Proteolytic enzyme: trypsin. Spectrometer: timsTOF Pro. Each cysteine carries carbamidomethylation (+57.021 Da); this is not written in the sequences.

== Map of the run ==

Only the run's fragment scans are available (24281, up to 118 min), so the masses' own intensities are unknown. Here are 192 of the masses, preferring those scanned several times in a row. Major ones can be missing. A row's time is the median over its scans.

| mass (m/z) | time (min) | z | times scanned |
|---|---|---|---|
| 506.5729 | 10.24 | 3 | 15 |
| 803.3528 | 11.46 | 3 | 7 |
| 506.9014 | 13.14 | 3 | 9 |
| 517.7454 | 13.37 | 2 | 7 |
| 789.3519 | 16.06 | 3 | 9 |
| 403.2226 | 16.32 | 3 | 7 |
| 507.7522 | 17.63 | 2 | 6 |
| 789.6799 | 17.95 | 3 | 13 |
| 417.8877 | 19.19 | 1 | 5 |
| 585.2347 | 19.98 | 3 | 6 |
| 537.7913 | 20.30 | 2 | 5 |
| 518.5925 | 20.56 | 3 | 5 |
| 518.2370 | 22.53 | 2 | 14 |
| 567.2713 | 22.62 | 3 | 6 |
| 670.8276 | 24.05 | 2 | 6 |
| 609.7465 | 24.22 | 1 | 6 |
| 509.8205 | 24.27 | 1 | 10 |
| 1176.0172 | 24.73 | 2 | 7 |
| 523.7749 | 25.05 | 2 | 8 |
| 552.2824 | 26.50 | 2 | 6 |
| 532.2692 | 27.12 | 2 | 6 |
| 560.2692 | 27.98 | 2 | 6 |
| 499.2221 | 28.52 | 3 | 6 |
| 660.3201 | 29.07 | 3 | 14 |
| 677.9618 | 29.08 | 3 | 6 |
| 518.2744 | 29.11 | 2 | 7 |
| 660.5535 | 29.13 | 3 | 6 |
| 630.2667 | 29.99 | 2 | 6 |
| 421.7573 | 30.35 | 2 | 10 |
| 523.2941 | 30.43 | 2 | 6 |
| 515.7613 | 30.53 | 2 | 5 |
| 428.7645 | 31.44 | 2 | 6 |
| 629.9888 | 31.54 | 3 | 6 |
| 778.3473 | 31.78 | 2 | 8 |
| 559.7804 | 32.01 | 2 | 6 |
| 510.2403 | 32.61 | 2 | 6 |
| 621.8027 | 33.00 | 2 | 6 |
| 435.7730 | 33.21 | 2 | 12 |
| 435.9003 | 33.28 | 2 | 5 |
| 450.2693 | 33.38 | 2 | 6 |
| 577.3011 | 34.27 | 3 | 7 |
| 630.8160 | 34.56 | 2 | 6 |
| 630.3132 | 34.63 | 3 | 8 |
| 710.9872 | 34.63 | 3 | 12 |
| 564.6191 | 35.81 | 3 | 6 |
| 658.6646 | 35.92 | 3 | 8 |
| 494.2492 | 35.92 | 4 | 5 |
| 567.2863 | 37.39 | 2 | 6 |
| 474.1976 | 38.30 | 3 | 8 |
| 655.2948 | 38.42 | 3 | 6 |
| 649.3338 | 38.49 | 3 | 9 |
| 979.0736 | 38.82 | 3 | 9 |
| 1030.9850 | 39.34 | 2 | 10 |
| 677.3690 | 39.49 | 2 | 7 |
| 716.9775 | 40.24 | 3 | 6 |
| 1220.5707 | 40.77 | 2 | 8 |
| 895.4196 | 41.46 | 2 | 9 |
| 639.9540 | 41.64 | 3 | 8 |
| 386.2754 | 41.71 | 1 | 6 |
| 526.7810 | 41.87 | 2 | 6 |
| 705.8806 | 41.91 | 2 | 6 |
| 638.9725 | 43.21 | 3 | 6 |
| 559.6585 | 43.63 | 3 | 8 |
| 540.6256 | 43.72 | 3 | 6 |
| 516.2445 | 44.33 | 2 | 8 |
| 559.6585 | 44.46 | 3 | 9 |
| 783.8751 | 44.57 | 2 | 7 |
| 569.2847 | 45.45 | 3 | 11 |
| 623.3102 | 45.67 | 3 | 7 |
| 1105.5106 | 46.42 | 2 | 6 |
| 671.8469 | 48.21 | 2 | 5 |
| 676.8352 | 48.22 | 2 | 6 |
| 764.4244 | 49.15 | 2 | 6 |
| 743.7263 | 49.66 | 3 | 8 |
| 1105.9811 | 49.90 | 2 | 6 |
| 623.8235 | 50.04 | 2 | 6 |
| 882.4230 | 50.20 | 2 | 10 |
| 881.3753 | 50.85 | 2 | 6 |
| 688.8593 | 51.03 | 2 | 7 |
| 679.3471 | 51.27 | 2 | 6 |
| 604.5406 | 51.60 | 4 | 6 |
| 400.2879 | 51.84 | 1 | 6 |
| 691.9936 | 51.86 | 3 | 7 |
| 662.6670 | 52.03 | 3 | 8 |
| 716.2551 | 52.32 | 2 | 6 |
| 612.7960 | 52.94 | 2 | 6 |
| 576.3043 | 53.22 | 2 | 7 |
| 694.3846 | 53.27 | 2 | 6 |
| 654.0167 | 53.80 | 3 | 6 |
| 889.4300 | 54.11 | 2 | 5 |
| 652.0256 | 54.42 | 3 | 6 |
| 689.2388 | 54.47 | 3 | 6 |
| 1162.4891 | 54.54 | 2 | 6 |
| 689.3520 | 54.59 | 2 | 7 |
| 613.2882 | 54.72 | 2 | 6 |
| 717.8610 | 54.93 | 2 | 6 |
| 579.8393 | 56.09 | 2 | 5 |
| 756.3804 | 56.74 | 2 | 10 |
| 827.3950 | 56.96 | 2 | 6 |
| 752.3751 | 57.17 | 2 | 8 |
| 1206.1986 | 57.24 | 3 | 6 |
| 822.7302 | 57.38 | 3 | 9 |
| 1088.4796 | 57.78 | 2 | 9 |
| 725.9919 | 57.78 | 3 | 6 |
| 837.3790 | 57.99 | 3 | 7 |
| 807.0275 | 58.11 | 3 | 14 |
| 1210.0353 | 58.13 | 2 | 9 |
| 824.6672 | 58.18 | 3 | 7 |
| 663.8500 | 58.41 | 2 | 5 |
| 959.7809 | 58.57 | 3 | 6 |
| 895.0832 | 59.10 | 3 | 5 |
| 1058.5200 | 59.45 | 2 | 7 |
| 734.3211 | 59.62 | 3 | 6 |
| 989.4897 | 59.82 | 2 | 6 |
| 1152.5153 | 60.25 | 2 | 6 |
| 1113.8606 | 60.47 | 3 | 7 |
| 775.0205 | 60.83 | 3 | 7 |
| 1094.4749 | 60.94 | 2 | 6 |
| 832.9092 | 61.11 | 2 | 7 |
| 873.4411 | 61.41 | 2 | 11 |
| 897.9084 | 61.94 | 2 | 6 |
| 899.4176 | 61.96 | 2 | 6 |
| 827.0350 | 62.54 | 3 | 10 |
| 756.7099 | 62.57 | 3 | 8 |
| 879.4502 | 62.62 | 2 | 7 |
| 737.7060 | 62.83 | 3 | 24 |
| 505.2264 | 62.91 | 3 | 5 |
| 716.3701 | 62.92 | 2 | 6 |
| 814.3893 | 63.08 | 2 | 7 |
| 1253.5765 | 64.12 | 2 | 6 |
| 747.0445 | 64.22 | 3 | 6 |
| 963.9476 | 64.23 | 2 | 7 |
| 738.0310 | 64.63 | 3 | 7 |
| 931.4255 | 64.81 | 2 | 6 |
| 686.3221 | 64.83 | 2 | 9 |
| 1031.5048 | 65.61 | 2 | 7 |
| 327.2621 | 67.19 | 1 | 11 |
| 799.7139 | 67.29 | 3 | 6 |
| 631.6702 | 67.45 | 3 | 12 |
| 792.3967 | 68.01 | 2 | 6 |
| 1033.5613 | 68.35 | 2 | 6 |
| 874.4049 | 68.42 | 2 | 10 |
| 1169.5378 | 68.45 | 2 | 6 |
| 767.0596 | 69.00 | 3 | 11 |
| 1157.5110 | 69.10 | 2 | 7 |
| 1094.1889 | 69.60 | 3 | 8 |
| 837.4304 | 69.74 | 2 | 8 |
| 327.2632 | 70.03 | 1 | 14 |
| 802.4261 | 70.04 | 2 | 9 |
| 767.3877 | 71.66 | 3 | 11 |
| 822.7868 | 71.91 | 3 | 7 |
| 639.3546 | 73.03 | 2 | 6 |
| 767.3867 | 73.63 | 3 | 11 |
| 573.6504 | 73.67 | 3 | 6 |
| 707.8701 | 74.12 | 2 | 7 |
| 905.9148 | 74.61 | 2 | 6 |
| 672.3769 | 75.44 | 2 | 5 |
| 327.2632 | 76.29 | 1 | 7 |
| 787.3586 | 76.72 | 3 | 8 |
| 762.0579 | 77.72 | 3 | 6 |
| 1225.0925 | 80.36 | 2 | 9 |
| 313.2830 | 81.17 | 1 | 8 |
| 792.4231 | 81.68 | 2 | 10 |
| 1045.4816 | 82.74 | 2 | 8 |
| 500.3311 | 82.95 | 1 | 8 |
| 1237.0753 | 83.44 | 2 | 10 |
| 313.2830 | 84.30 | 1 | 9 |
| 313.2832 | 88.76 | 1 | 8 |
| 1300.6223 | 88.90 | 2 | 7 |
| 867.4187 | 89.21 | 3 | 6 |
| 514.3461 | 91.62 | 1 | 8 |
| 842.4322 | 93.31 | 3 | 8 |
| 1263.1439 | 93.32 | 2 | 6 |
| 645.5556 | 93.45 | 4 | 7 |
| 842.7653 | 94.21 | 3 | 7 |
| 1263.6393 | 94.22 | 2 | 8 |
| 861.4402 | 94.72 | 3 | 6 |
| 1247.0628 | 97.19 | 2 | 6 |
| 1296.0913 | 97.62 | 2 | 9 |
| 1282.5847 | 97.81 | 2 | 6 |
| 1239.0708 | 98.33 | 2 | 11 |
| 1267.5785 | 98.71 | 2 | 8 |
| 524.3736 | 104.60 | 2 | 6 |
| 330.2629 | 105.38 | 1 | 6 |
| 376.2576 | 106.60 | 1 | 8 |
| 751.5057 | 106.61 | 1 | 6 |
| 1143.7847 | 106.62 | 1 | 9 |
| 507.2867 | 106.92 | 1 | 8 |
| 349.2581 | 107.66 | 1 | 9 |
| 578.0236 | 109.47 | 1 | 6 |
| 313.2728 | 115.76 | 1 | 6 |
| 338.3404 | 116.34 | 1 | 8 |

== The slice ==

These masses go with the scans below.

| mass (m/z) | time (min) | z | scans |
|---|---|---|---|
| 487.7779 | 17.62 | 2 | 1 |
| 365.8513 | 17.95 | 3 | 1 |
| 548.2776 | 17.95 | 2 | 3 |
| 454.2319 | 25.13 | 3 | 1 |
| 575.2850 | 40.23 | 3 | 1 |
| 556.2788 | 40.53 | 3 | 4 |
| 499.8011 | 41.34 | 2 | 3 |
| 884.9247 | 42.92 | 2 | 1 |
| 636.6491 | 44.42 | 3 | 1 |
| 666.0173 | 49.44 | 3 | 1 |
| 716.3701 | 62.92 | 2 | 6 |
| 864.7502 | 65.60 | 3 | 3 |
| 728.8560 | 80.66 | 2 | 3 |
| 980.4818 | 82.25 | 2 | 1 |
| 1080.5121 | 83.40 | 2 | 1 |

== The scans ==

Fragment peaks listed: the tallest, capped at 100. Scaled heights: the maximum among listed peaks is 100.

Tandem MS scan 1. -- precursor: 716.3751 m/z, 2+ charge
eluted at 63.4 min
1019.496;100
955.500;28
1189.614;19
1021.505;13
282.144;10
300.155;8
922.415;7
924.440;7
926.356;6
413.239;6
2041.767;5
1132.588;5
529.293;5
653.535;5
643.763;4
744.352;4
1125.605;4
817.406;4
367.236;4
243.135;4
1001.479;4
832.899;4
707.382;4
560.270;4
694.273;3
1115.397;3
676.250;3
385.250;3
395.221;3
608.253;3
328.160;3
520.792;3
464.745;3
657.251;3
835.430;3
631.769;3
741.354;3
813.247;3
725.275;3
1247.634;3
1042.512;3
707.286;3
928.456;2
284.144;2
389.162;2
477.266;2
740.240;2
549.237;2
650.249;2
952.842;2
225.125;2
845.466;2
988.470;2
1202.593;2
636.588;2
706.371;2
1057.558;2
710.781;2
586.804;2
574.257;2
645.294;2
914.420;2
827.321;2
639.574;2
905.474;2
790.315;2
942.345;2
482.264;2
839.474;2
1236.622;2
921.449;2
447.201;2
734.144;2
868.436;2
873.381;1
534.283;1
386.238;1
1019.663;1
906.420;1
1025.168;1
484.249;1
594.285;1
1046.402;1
Interpreted peaks: no ion series assigned
Plausible peptides: unknown

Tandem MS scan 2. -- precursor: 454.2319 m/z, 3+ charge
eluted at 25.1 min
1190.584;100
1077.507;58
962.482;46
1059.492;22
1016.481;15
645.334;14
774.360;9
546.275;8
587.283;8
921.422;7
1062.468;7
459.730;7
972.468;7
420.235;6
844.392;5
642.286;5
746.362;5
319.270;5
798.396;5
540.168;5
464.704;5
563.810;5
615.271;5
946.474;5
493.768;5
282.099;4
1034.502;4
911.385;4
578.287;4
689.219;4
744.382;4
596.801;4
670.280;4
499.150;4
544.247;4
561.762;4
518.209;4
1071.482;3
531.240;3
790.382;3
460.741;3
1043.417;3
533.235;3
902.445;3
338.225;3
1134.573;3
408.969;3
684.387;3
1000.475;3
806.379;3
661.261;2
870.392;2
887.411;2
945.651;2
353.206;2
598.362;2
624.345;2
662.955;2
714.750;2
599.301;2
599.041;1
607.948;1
Interpreted peaks: no ion series assigned
Plausible peptides: unassigned

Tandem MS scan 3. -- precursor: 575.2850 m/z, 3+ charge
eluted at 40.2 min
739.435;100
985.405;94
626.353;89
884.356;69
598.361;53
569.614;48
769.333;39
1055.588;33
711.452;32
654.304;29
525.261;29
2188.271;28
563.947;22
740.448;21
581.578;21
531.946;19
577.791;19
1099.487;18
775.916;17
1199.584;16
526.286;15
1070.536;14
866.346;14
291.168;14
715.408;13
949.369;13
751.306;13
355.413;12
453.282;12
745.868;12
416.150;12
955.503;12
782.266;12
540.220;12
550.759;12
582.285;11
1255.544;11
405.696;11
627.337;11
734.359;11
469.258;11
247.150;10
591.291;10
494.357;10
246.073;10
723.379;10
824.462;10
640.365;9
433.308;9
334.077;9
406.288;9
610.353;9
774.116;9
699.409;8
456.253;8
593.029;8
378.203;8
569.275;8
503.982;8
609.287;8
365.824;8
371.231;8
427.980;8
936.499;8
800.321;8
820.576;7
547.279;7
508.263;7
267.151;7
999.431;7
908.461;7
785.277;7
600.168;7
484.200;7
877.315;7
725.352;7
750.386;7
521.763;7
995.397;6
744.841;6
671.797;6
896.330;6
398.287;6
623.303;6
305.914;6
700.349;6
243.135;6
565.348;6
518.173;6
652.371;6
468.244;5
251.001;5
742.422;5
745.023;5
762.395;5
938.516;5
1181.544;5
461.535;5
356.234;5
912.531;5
Interpreted peaks: no ion series assigned
Plausible peptides: no reliable match

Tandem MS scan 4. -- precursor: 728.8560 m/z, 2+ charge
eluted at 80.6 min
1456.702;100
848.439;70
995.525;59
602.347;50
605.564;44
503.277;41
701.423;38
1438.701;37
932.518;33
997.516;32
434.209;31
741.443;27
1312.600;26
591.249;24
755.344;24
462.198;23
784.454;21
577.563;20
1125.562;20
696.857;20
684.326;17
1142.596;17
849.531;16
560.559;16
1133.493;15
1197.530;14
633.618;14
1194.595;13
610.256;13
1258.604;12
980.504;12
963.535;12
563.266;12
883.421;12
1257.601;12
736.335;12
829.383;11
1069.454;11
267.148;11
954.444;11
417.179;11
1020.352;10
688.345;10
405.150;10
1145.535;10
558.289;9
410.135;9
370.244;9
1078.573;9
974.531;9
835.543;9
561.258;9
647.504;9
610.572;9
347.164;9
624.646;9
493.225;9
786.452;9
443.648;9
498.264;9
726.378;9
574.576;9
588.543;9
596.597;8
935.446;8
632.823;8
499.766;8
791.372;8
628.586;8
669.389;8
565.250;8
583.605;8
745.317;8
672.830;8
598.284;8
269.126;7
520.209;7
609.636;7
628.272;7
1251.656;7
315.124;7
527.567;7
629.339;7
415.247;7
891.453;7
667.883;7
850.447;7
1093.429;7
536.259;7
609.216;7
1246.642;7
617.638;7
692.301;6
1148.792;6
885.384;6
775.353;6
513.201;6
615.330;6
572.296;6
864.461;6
Interpreted peaks: 315.124 is b4, 370.244 is y3-H2O, 462.198 is b5, 498.264 is y8(2+), 503.277 is y4, 591.249 is b6-H2O, 602.347 is y5, 684.326 is y12-H2O(2+), 692.301 is b7-CH4SO, 696.857 is precursor-CH4SO(2+), 701.423 is y6, 784.454 is y7-CH4SO, 791.372 is b8-CH4SO, 848.439 is y7, 954.444 is b9, 995.525 is y8, 1069.454 is b10, 1125.562 is y9-NH3, 1142.596 is y9, 1197.530 is b11, 1257.601 is y10, 1258.604 is y10 M+1, 1456.702 is precursor
Plausible peptides: {"AGADFFM[Oxidation]VVDQLK": "almost certain"}

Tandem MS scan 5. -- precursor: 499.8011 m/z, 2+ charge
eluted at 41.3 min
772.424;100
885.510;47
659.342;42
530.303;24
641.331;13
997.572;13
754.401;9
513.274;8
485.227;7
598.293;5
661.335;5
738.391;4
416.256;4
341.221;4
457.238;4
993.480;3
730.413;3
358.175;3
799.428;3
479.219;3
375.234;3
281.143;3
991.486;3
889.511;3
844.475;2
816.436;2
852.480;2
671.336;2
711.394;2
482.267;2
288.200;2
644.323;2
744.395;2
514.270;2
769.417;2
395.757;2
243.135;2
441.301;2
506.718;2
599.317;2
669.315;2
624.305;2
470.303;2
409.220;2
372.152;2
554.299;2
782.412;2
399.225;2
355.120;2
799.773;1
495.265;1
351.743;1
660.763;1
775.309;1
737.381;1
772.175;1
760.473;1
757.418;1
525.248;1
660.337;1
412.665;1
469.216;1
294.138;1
Interpreted peaks: 288.200 is y2, 399.225 is y3-NH3, 416.256 is y3, 513.274 is y4-NH3, 530.303 is y4, 641.331 is y5-H2O, 659.342 is y5, 711.394 is b6, 754.401 is y6-H2O, 772.424 is y6, 885.510 is y7
Plausible peptides: {"ILLENQLR": "almost certain"}

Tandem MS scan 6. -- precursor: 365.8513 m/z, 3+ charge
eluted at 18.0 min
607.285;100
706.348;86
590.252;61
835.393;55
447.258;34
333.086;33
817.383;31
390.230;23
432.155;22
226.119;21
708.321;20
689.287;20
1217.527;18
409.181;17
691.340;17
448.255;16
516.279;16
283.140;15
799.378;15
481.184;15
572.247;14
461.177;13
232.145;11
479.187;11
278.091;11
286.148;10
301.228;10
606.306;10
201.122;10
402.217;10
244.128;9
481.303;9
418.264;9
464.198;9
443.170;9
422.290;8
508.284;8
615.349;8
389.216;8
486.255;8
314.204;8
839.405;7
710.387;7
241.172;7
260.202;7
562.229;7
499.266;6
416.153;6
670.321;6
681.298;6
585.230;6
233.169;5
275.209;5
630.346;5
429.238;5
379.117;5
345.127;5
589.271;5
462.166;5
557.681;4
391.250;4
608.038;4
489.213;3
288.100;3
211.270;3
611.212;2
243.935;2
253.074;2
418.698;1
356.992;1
Interpreted peaks: 233.169 is a2, 244.128 is int. DK, 275.209 is y2, 333.086 is int. CGD, 390.230 is y3, 429.238 is y4-H2O, 432.155 is int. VCGD, 447.258 is y4, 461.177 is int. CGDK, 589.271 is y5-H2O, 590.252 is y5-NH3, 607.285 is y5, 706.348 is y6, 817.383 is y7-H2O, 835.393 is y7
Plausible peptides: {"FLEVCGDKK": "almost certain"}

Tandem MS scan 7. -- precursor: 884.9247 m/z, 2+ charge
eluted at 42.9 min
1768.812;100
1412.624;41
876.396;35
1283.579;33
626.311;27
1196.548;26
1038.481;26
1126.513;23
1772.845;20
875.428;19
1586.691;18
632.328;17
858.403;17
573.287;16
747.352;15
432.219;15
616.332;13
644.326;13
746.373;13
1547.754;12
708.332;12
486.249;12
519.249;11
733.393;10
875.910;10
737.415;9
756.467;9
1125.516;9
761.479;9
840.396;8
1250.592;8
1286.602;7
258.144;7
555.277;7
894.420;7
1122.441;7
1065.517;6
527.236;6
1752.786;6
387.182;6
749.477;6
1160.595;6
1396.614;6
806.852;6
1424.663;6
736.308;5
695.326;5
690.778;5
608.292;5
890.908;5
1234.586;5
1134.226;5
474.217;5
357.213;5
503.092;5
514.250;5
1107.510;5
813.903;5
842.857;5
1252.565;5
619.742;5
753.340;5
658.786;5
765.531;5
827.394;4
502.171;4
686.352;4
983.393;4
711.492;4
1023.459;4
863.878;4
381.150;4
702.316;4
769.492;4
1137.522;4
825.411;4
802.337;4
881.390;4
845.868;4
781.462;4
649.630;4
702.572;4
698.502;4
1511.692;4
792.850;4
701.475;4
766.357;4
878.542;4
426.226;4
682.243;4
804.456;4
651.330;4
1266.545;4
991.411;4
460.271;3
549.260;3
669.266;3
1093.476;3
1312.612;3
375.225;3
Interpreted peaks: 258.144 is b3, 357.213 is b4, 432.219 is y6, 486.249 is b5, 519.249 is y7, 555.277 is b6-H2O, 573.287 is b6, 616.332 is a7, 626.311 is b7-H2O, 632.328 is y8, 644.326 is b7, 746.373 is y9, 747.352 is y16-H2O(2+), 858.403 is y10-NH3, 875.428 is y10, 875.910 is precursor-H2O(2+), 876.396 is precursor-NH3(2+), 894.420 is b9, 1023.459 is b10, 1038.481 is y11, 1107.510 is y12-H2O, 1125.516 is y12, 1196.548 is y13, 1250.592 is b12, 1266.545 is y14-NH3, 1283.579 is y14, 1412.624 is y15, 1511.692 is y16
Plausible peptides: {"SGLVESASYENLSGGGGGK": "almost certain"}

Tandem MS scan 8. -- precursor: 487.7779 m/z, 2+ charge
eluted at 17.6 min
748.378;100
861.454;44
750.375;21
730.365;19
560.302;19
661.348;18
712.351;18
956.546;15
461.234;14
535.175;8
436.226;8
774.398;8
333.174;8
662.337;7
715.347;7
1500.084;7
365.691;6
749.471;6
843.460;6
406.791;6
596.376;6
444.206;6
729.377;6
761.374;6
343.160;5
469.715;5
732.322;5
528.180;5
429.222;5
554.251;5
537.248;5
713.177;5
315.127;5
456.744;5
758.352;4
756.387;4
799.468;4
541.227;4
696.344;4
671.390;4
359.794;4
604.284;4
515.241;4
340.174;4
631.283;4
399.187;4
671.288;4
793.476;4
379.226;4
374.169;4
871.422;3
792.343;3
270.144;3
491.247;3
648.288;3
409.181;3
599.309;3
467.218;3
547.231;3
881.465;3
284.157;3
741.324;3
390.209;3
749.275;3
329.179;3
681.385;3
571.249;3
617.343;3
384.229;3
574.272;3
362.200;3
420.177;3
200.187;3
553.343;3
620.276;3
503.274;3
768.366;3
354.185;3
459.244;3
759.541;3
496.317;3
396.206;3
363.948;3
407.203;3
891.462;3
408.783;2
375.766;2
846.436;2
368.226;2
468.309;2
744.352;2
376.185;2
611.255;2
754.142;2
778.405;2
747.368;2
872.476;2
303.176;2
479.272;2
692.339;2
Interpreted peaks: 315.127 is int. QGE, 329.179 is int. TVQ, 333.174 is y3, 365.691 is y7-H2O(2+), 444.206 is y4-NH3, 461.234 is y4, 479.272 is precursor-NH3(2+), 496.317 is b5-H2O, 560.302 is y5, 661.348 is y6, 681.385 is b7-H2O, 730.365 is y7-H2O, 748.378 is y7, 843.460 is y8-H2O, 861.454 is y8
Plausible peptides: {"LLSTVQGEK": "almost certain"}

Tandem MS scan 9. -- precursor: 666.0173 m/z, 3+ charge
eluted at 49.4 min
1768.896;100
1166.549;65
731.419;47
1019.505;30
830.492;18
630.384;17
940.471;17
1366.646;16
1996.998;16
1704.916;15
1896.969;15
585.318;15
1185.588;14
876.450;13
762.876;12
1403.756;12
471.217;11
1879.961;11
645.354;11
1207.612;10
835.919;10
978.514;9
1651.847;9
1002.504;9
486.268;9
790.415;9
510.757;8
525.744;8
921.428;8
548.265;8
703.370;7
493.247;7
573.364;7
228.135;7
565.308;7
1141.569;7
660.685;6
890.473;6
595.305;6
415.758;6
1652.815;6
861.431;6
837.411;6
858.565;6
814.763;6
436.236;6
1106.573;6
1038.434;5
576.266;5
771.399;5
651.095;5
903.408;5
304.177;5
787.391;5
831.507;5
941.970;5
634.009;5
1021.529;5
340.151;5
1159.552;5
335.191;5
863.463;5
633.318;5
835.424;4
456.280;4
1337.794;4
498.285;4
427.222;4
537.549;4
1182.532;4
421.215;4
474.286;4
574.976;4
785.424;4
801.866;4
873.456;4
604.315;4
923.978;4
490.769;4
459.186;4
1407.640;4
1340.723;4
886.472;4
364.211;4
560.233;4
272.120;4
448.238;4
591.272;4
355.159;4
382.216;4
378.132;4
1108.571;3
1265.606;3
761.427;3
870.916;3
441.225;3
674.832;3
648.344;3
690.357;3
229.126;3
Interpreted peaks: 228.135 is b2, 378.132 is int. TEM[Oxidation], 415.758 is y8(2+), 456.280 is y4-H2O, 474.286 is y4, 573.364 is y5, 595.305 is y11-H2O(2+), 604.315 is y11(2+), 630.384 is y6, 633.318 is b11(2+), 674.832 is b12-H2O(2+), 690.357 is b6, 731.419 is y7, 830.492 is y8, 835.424 is y15(2+), 873.456 is b8-NH3, 876.450 is y16-NH3(2+), 890.473 is b8, 940.471 is y17-NH3(2+), 1002.504 is b9-NH3, 1019.505 is b9, 1106.573 is y10, 1166.549 is b10, 1207.612 is y11, 1265.606 is b11, 1366.646 is b12, 1403.756 is y13, 1651.847 is y15-H2O, 1652.815 is y15-NH3, 1704.916 is y16-CH4SO, 1768.896 is y16, 1879.961 is y17-NH3, 1896.969 is y17
Plausible peptides: {"VQVEHPVTEM[Oxidation]VTGVDIVK": "almost certain"}

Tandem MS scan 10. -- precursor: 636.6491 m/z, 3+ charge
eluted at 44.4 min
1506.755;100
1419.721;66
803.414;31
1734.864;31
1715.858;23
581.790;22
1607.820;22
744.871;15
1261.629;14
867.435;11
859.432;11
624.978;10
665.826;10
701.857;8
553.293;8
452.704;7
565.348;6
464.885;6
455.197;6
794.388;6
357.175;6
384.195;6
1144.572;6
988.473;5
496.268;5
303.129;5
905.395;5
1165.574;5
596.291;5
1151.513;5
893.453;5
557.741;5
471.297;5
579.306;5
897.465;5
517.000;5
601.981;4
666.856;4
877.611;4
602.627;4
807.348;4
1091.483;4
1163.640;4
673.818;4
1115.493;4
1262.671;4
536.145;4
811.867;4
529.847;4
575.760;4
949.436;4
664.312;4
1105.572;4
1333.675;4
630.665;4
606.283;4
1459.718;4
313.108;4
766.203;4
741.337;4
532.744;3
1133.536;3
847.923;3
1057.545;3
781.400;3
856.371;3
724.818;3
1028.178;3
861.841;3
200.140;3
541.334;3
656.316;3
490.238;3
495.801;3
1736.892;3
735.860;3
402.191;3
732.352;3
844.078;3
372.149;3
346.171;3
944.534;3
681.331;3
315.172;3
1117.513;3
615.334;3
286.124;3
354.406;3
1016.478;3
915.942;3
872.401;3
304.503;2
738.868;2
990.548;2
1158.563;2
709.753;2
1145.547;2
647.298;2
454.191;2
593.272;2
Interpreted peaks: 303.129 is b3, 384.195 is b4-H2O, 402.191 is b4, 471.297 is y4, 553.293 is y9(2+), 581.790 is y10(2+), 647.298 is b7, 666.856 is y12(2+), 701.857 is y13-NH3(2+), 744.871 is y14-H2O(2+), 803.414 is y15(2+), 867.435 is y16(2+), 990.548 is y8, 1105.572 is y9, 1144.572 is y10-H2O, 1145.547 is y10-NH3, 1261.629 is y11, 1419.721 is y13, 1506.755 is y14, 1715.858 is y16-H2O
Plausible peptides: {"SSQVSSAVGDYARENPLK": "almost certain"}

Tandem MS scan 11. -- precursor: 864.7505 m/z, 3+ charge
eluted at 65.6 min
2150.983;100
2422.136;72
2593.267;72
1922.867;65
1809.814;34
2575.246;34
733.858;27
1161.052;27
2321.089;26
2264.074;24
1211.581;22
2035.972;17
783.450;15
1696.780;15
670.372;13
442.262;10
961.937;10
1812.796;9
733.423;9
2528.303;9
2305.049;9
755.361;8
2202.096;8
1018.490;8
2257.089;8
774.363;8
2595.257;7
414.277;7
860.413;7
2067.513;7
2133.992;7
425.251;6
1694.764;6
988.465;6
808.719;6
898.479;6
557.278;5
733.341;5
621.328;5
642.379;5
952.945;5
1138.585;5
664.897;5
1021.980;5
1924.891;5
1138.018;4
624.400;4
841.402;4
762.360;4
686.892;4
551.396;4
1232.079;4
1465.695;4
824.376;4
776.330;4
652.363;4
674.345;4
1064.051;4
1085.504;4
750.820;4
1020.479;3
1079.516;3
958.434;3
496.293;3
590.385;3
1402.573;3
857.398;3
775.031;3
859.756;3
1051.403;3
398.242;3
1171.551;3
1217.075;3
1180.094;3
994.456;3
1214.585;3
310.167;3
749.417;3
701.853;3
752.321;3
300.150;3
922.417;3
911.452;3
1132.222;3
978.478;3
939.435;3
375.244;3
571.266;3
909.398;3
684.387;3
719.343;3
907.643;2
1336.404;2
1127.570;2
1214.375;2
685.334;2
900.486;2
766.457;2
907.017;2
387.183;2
Interpreted peaks: 387.183 is int. TGID, 442.262 is b5, 557.278 is b6, 642.379 is a7, 652.363 is y6, 670.372 is b7, 733.341 is y13(2+), 749.417 is y7, 755.361 is b14-H2O(2+), 774.363 is y21(3+), 783.450 is b8, 898.479 is b9, 922.417 is b17(2+), 952.945 is y17-H2O(2+), 961.937 is y17(2+), 978.478 is y9, 1018.490 is y18(2+), 1085.504 is b21(2+), 1127.570 is b11, 1161.052 is y21(2+), 1211.581 is y22(2+), 1214.585 is b23-H2O(2+), 1465.695 is y13, 1694.764 is y15, 1809.814 is y16, 1922.867 is y17, 2035.972 is y18, 2133.992 is y19-NH3, 2150.983 is y19, 2257.089 is y21-CH4SO, 2264.074 is y20, 2321.089 is y21, 2422.136 is y22
Plausible peptides: {"AVTGIDILDNDPRM[Oxidation]SDNPSAAIYK": "almost certain"}

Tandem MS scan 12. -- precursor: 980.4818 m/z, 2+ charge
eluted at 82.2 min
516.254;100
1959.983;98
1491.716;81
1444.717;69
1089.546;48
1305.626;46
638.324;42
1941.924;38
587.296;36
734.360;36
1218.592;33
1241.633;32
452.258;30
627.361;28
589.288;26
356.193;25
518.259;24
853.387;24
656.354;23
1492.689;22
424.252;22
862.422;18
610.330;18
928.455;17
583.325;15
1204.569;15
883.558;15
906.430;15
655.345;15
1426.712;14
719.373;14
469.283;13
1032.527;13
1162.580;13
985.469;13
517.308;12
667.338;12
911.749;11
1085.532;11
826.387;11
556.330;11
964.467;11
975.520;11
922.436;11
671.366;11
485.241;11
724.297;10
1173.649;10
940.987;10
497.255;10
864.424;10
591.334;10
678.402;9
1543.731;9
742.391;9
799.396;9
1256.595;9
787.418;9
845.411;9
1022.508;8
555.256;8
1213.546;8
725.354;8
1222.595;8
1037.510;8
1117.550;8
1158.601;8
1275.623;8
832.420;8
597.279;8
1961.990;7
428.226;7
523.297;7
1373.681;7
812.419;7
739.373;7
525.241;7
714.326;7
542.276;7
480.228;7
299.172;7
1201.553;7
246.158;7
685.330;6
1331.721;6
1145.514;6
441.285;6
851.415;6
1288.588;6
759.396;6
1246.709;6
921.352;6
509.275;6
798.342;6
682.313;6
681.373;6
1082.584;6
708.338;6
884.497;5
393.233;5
Interpreted peaks: 299.172 is int. LNA, 356.193 is b4, 452.258 is b5-NH3, 469.283 is b5, 516.254 is y4, 523.297 is y5-CH4SO, 587.296 is y5, 627.361 is a6, 638.324 is b6-NH3, 655.345 is b6, 725.354 is b7-NH3, 734.360 is y6, 742.391 is b7, 845.411 is y7-NH3, 862.422 is y7, 928.455 is b9, 975.520 is y8, 985.469 is b10, 1032.527 is y9, 1089.546 is y10, 1201.553 is y11-NH3, 1218.592 is y11, 1241.633 is y12-CH4SO, 1288.588 is y12-NH3, 1305.626 is y12, 1373.681 is b13, 1426.712 is b14-H2O, 1444.717 is b14, 1491.716 is y13, 1959.983 is precursor
Plausible peptides: {"GLNALWSEGGLQFAPPM[Oxidation]R": "almost certain"}

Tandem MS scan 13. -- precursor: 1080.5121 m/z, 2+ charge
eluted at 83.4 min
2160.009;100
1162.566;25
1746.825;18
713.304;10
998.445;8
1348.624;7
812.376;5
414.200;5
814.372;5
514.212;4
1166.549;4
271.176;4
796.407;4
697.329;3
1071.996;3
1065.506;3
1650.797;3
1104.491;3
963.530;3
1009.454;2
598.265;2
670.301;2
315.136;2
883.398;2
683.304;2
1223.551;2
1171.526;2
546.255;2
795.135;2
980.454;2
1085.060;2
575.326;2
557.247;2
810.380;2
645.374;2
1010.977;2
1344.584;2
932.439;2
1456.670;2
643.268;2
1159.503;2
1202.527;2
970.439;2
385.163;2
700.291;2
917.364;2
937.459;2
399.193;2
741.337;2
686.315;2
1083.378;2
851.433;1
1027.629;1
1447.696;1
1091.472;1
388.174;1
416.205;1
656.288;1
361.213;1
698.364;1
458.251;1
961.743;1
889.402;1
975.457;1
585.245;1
Interpreted peaks: 361.213 is y3, 414.200 is b5, 713.304 is b8, 812.376 is b9, 937.459 is y8, 980.454 is b10-H2O, 998.445 is b10, 1009.454 is y18(2+), 1065.506 is y9, 1071.996 is precursor-NH3(2+), 1162.566 is y10, 1223.551 is b12, 1348.624 is y11, 1447.696 is y12, 1746.825 is y15, 2160.009 is precursor
Plausible peptides: {"AAGVDPSDVWPQSFNLDDVK": "highly likely"}

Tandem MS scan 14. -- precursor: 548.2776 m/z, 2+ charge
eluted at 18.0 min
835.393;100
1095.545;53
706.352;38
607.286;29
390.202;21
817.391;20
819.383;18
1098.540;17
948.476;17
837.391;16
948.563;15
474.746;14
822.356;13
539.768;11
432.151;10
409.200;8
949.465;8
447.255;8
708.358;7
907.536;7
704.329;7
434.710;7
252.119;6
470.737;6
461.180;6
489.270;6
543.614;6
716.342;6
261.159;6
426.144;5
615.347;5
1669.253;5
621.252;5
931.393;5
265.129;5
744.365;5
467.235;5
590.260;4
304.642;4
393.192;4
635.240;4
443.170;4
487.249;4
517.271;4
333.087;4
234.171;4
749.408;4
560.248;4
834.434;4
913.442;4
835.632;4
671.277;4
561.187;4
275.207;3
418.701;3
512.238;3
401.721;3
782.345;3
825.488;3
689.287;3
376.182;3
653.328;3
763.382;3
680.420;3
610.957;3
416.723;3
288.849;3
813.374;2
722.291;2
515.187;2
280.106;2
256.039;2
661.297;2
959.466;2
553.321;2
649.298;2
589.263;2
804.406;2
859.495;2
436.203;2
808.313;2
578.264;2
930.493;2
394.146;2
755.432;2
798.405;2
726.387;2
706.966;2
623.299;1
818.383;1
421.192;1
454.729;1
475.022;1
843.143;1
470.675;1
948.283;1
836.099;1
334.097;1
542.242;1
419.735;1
Same neutral mass as scan 6, in a different charge state and at about the same time. The peaks in common include scan 6's y2, y4, y5, y6 and y7.
Interpreted peaks: 261.159 is b2, 275.207 is y2, 333.087 is int. CGD, 390.202 is b3, 409.200 is y7-H2O(2+), 432.151 is int. VCGD, 447.255 is y4, 461.180 is int. CGDK, 474.746 is y8(2+), 489.270 is b4, 539.768 is precursor-NH3(2+), 590.260 is y5-NH3, 607.286 is y5, 649.298 is b5, 706.352 is y6, 817.391 is y7-H2O, 835.393 is y7, 948.476 is y8, 1095.545 is precursor
Plausible peptides: {"FLEVCGDKK": "almost certain"}

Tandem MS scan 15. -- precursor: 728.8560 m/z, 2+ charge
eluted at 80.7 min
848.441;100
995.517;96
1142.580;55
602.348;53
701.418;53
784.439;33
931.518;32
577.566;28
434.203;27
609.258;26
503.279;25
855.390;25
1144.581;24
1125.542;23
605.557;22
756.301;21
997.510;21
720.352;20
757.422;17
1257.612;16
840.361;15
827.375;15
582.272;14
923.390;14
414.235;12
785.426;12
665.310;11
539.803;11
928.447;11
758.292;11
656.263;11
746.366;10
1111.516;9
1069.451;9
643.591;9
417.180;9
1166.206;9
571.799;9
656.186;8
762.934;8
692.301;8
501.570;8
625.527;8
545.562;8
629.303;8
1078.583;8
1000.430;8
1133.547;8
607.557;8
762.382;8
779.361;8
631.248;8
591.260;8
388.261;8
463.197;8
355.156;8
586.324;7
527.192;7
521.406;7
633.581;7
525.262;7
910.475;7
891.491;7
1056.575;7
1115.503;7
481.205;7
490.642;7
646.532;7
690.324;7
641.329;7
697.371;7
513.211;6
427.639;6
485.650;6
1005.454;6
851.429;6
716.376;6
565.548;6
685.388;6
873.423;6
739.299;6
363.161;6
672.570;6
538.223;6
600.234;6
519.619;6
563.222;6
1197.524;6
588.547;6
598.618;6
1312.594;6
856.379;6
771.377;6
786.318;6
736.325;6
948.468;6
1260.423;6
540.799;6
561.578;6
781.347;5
The same precursor as scan 4 and at about the same time. Recurring here: that scan's b11, y4, y5, y6, y7, y8, y9 and y10.
Interpreted peaks: 388.261 is y3, 481.205 is int. ADFF, 503.279 is y4, 571.799 is y9(2+), 591.260 is b6-H2O, 602.348 is y5, 609.258 is b6, 629.303 is y10(2+), 692.301 is b7-CH4SO, 701.418 is y6, 720.352 is precursor-NH3(2+), 756.301 is b7, 848.441 is y7, 931.518 is y8-CH4SO, 995.517 is y8, 1069.451 is b10, 1078.583 is y9-CH4SO, 1125.542 is y9-NH3, 1142.580 is y9, 1197.524 is b11, 1257.612 is y10
Plausible peptides: {"AGADFFM[Oxidation]VVDQLK": "almost certain"}

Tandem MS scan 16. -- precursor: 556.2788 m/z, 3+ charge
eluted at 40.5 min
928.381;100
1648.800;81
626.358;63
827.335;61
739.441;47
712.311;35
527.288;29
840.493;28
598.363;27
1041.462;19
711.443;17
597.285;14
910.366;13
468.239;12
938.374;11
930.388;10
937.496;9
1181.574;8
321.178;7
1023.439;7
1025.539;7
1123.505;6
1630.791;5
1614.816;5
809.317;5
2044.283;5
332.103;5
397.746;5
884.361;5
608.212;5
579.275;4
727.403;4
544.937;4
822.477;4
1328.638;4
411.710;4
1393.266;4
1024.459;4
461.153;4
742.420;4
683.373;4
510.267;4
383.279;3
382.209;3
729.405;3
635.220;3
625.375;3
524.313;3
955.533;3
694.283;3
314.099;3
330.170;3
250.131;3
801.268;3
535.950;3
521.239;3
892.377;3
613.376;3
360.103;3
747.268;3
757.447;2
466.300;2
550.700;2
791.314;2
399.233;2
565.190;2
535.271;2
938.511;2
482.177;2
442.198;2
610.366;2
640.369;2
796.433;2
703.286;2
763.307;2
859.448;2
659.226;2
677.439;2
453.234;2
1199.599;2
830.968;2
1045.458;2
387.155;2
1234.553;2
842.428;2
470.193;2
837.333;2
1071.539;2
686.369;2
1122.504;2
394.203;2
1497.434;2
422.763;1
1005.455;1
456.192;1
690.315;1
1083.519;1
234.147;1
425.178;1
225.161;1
Interpreted peaks: 234.147 is y2, 321.178 is y3, 360.103 is int. DDE, 382.209 is b3-NH3, 399.233 is b3, 456.192 is y8-NH3(2+), 468.239 is y4, 510.267 is b5-NH3, 521.239 is y9(2+), 527.288 is b5, 579.275 is y5-H2O, 597.285 is y5, 598.363 is a6, 626.358 is b6, 690.315 is y13-H2O(2+), 711.443 is a7, 712.311 is y6, 739.441 is b7, 809.317 is y7-H2O, 822.477 is b8-H2O, 827.335 is y7, 840.493 is b8, 910.366 is y8-H2O, 928.381 is y8, 937.496 is b9-H2O, 938.511 is b9-NH3, 955.533 is b9, 1023.439 is y9-H2O, 1024.459 is y9-NH3, 1041.462 is y9, 1122.504 is y10-H2O, 1123.505 is y10-NH3, 1181.574 is b11-H2O, 1199.599 is b11, 1328.638 is b12-H2O
Plausible peptides: {"LREAGVLTDDEFSSK": "almost certain"}

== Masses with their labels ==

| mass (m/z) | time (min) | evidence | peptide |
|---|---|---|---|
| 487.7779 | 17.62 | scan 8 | LLSTVQGEK |
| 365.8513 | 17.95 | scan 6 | FLEVCGDKK |
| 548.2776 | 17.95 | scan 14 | FLEVCGDKK |
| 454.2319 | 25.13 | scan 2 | unknown |
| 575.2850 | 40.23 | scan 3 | unknown |
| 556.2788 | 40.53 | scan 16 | LREAGVLTDDEFSSK |
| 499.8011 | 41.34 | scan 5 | ILLENQLR |
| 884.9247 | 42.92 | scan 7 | SGLVESASYENLSGGGGGK |
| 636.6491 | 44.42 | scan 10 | SSQVSSAVGDYARENPLK |
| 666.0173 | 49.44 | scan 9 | VQVEHPVTEM[Oxidation]VTGVDIVK |
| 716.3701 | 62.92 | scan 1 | unknown |
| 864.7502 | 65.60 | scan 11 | AVTGIDILDNDPRM[Oxidation]SDNPSAAIYK |
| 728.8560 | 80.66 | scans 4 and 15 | AGADFFM[Oxidation]VVDQLK |
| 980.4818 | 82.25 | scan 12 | GLNALWSEGGLQFAPPM[Oxidation]R |
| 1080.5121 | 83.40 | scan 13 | AAGVDPSDVWPQSFNLDDVK |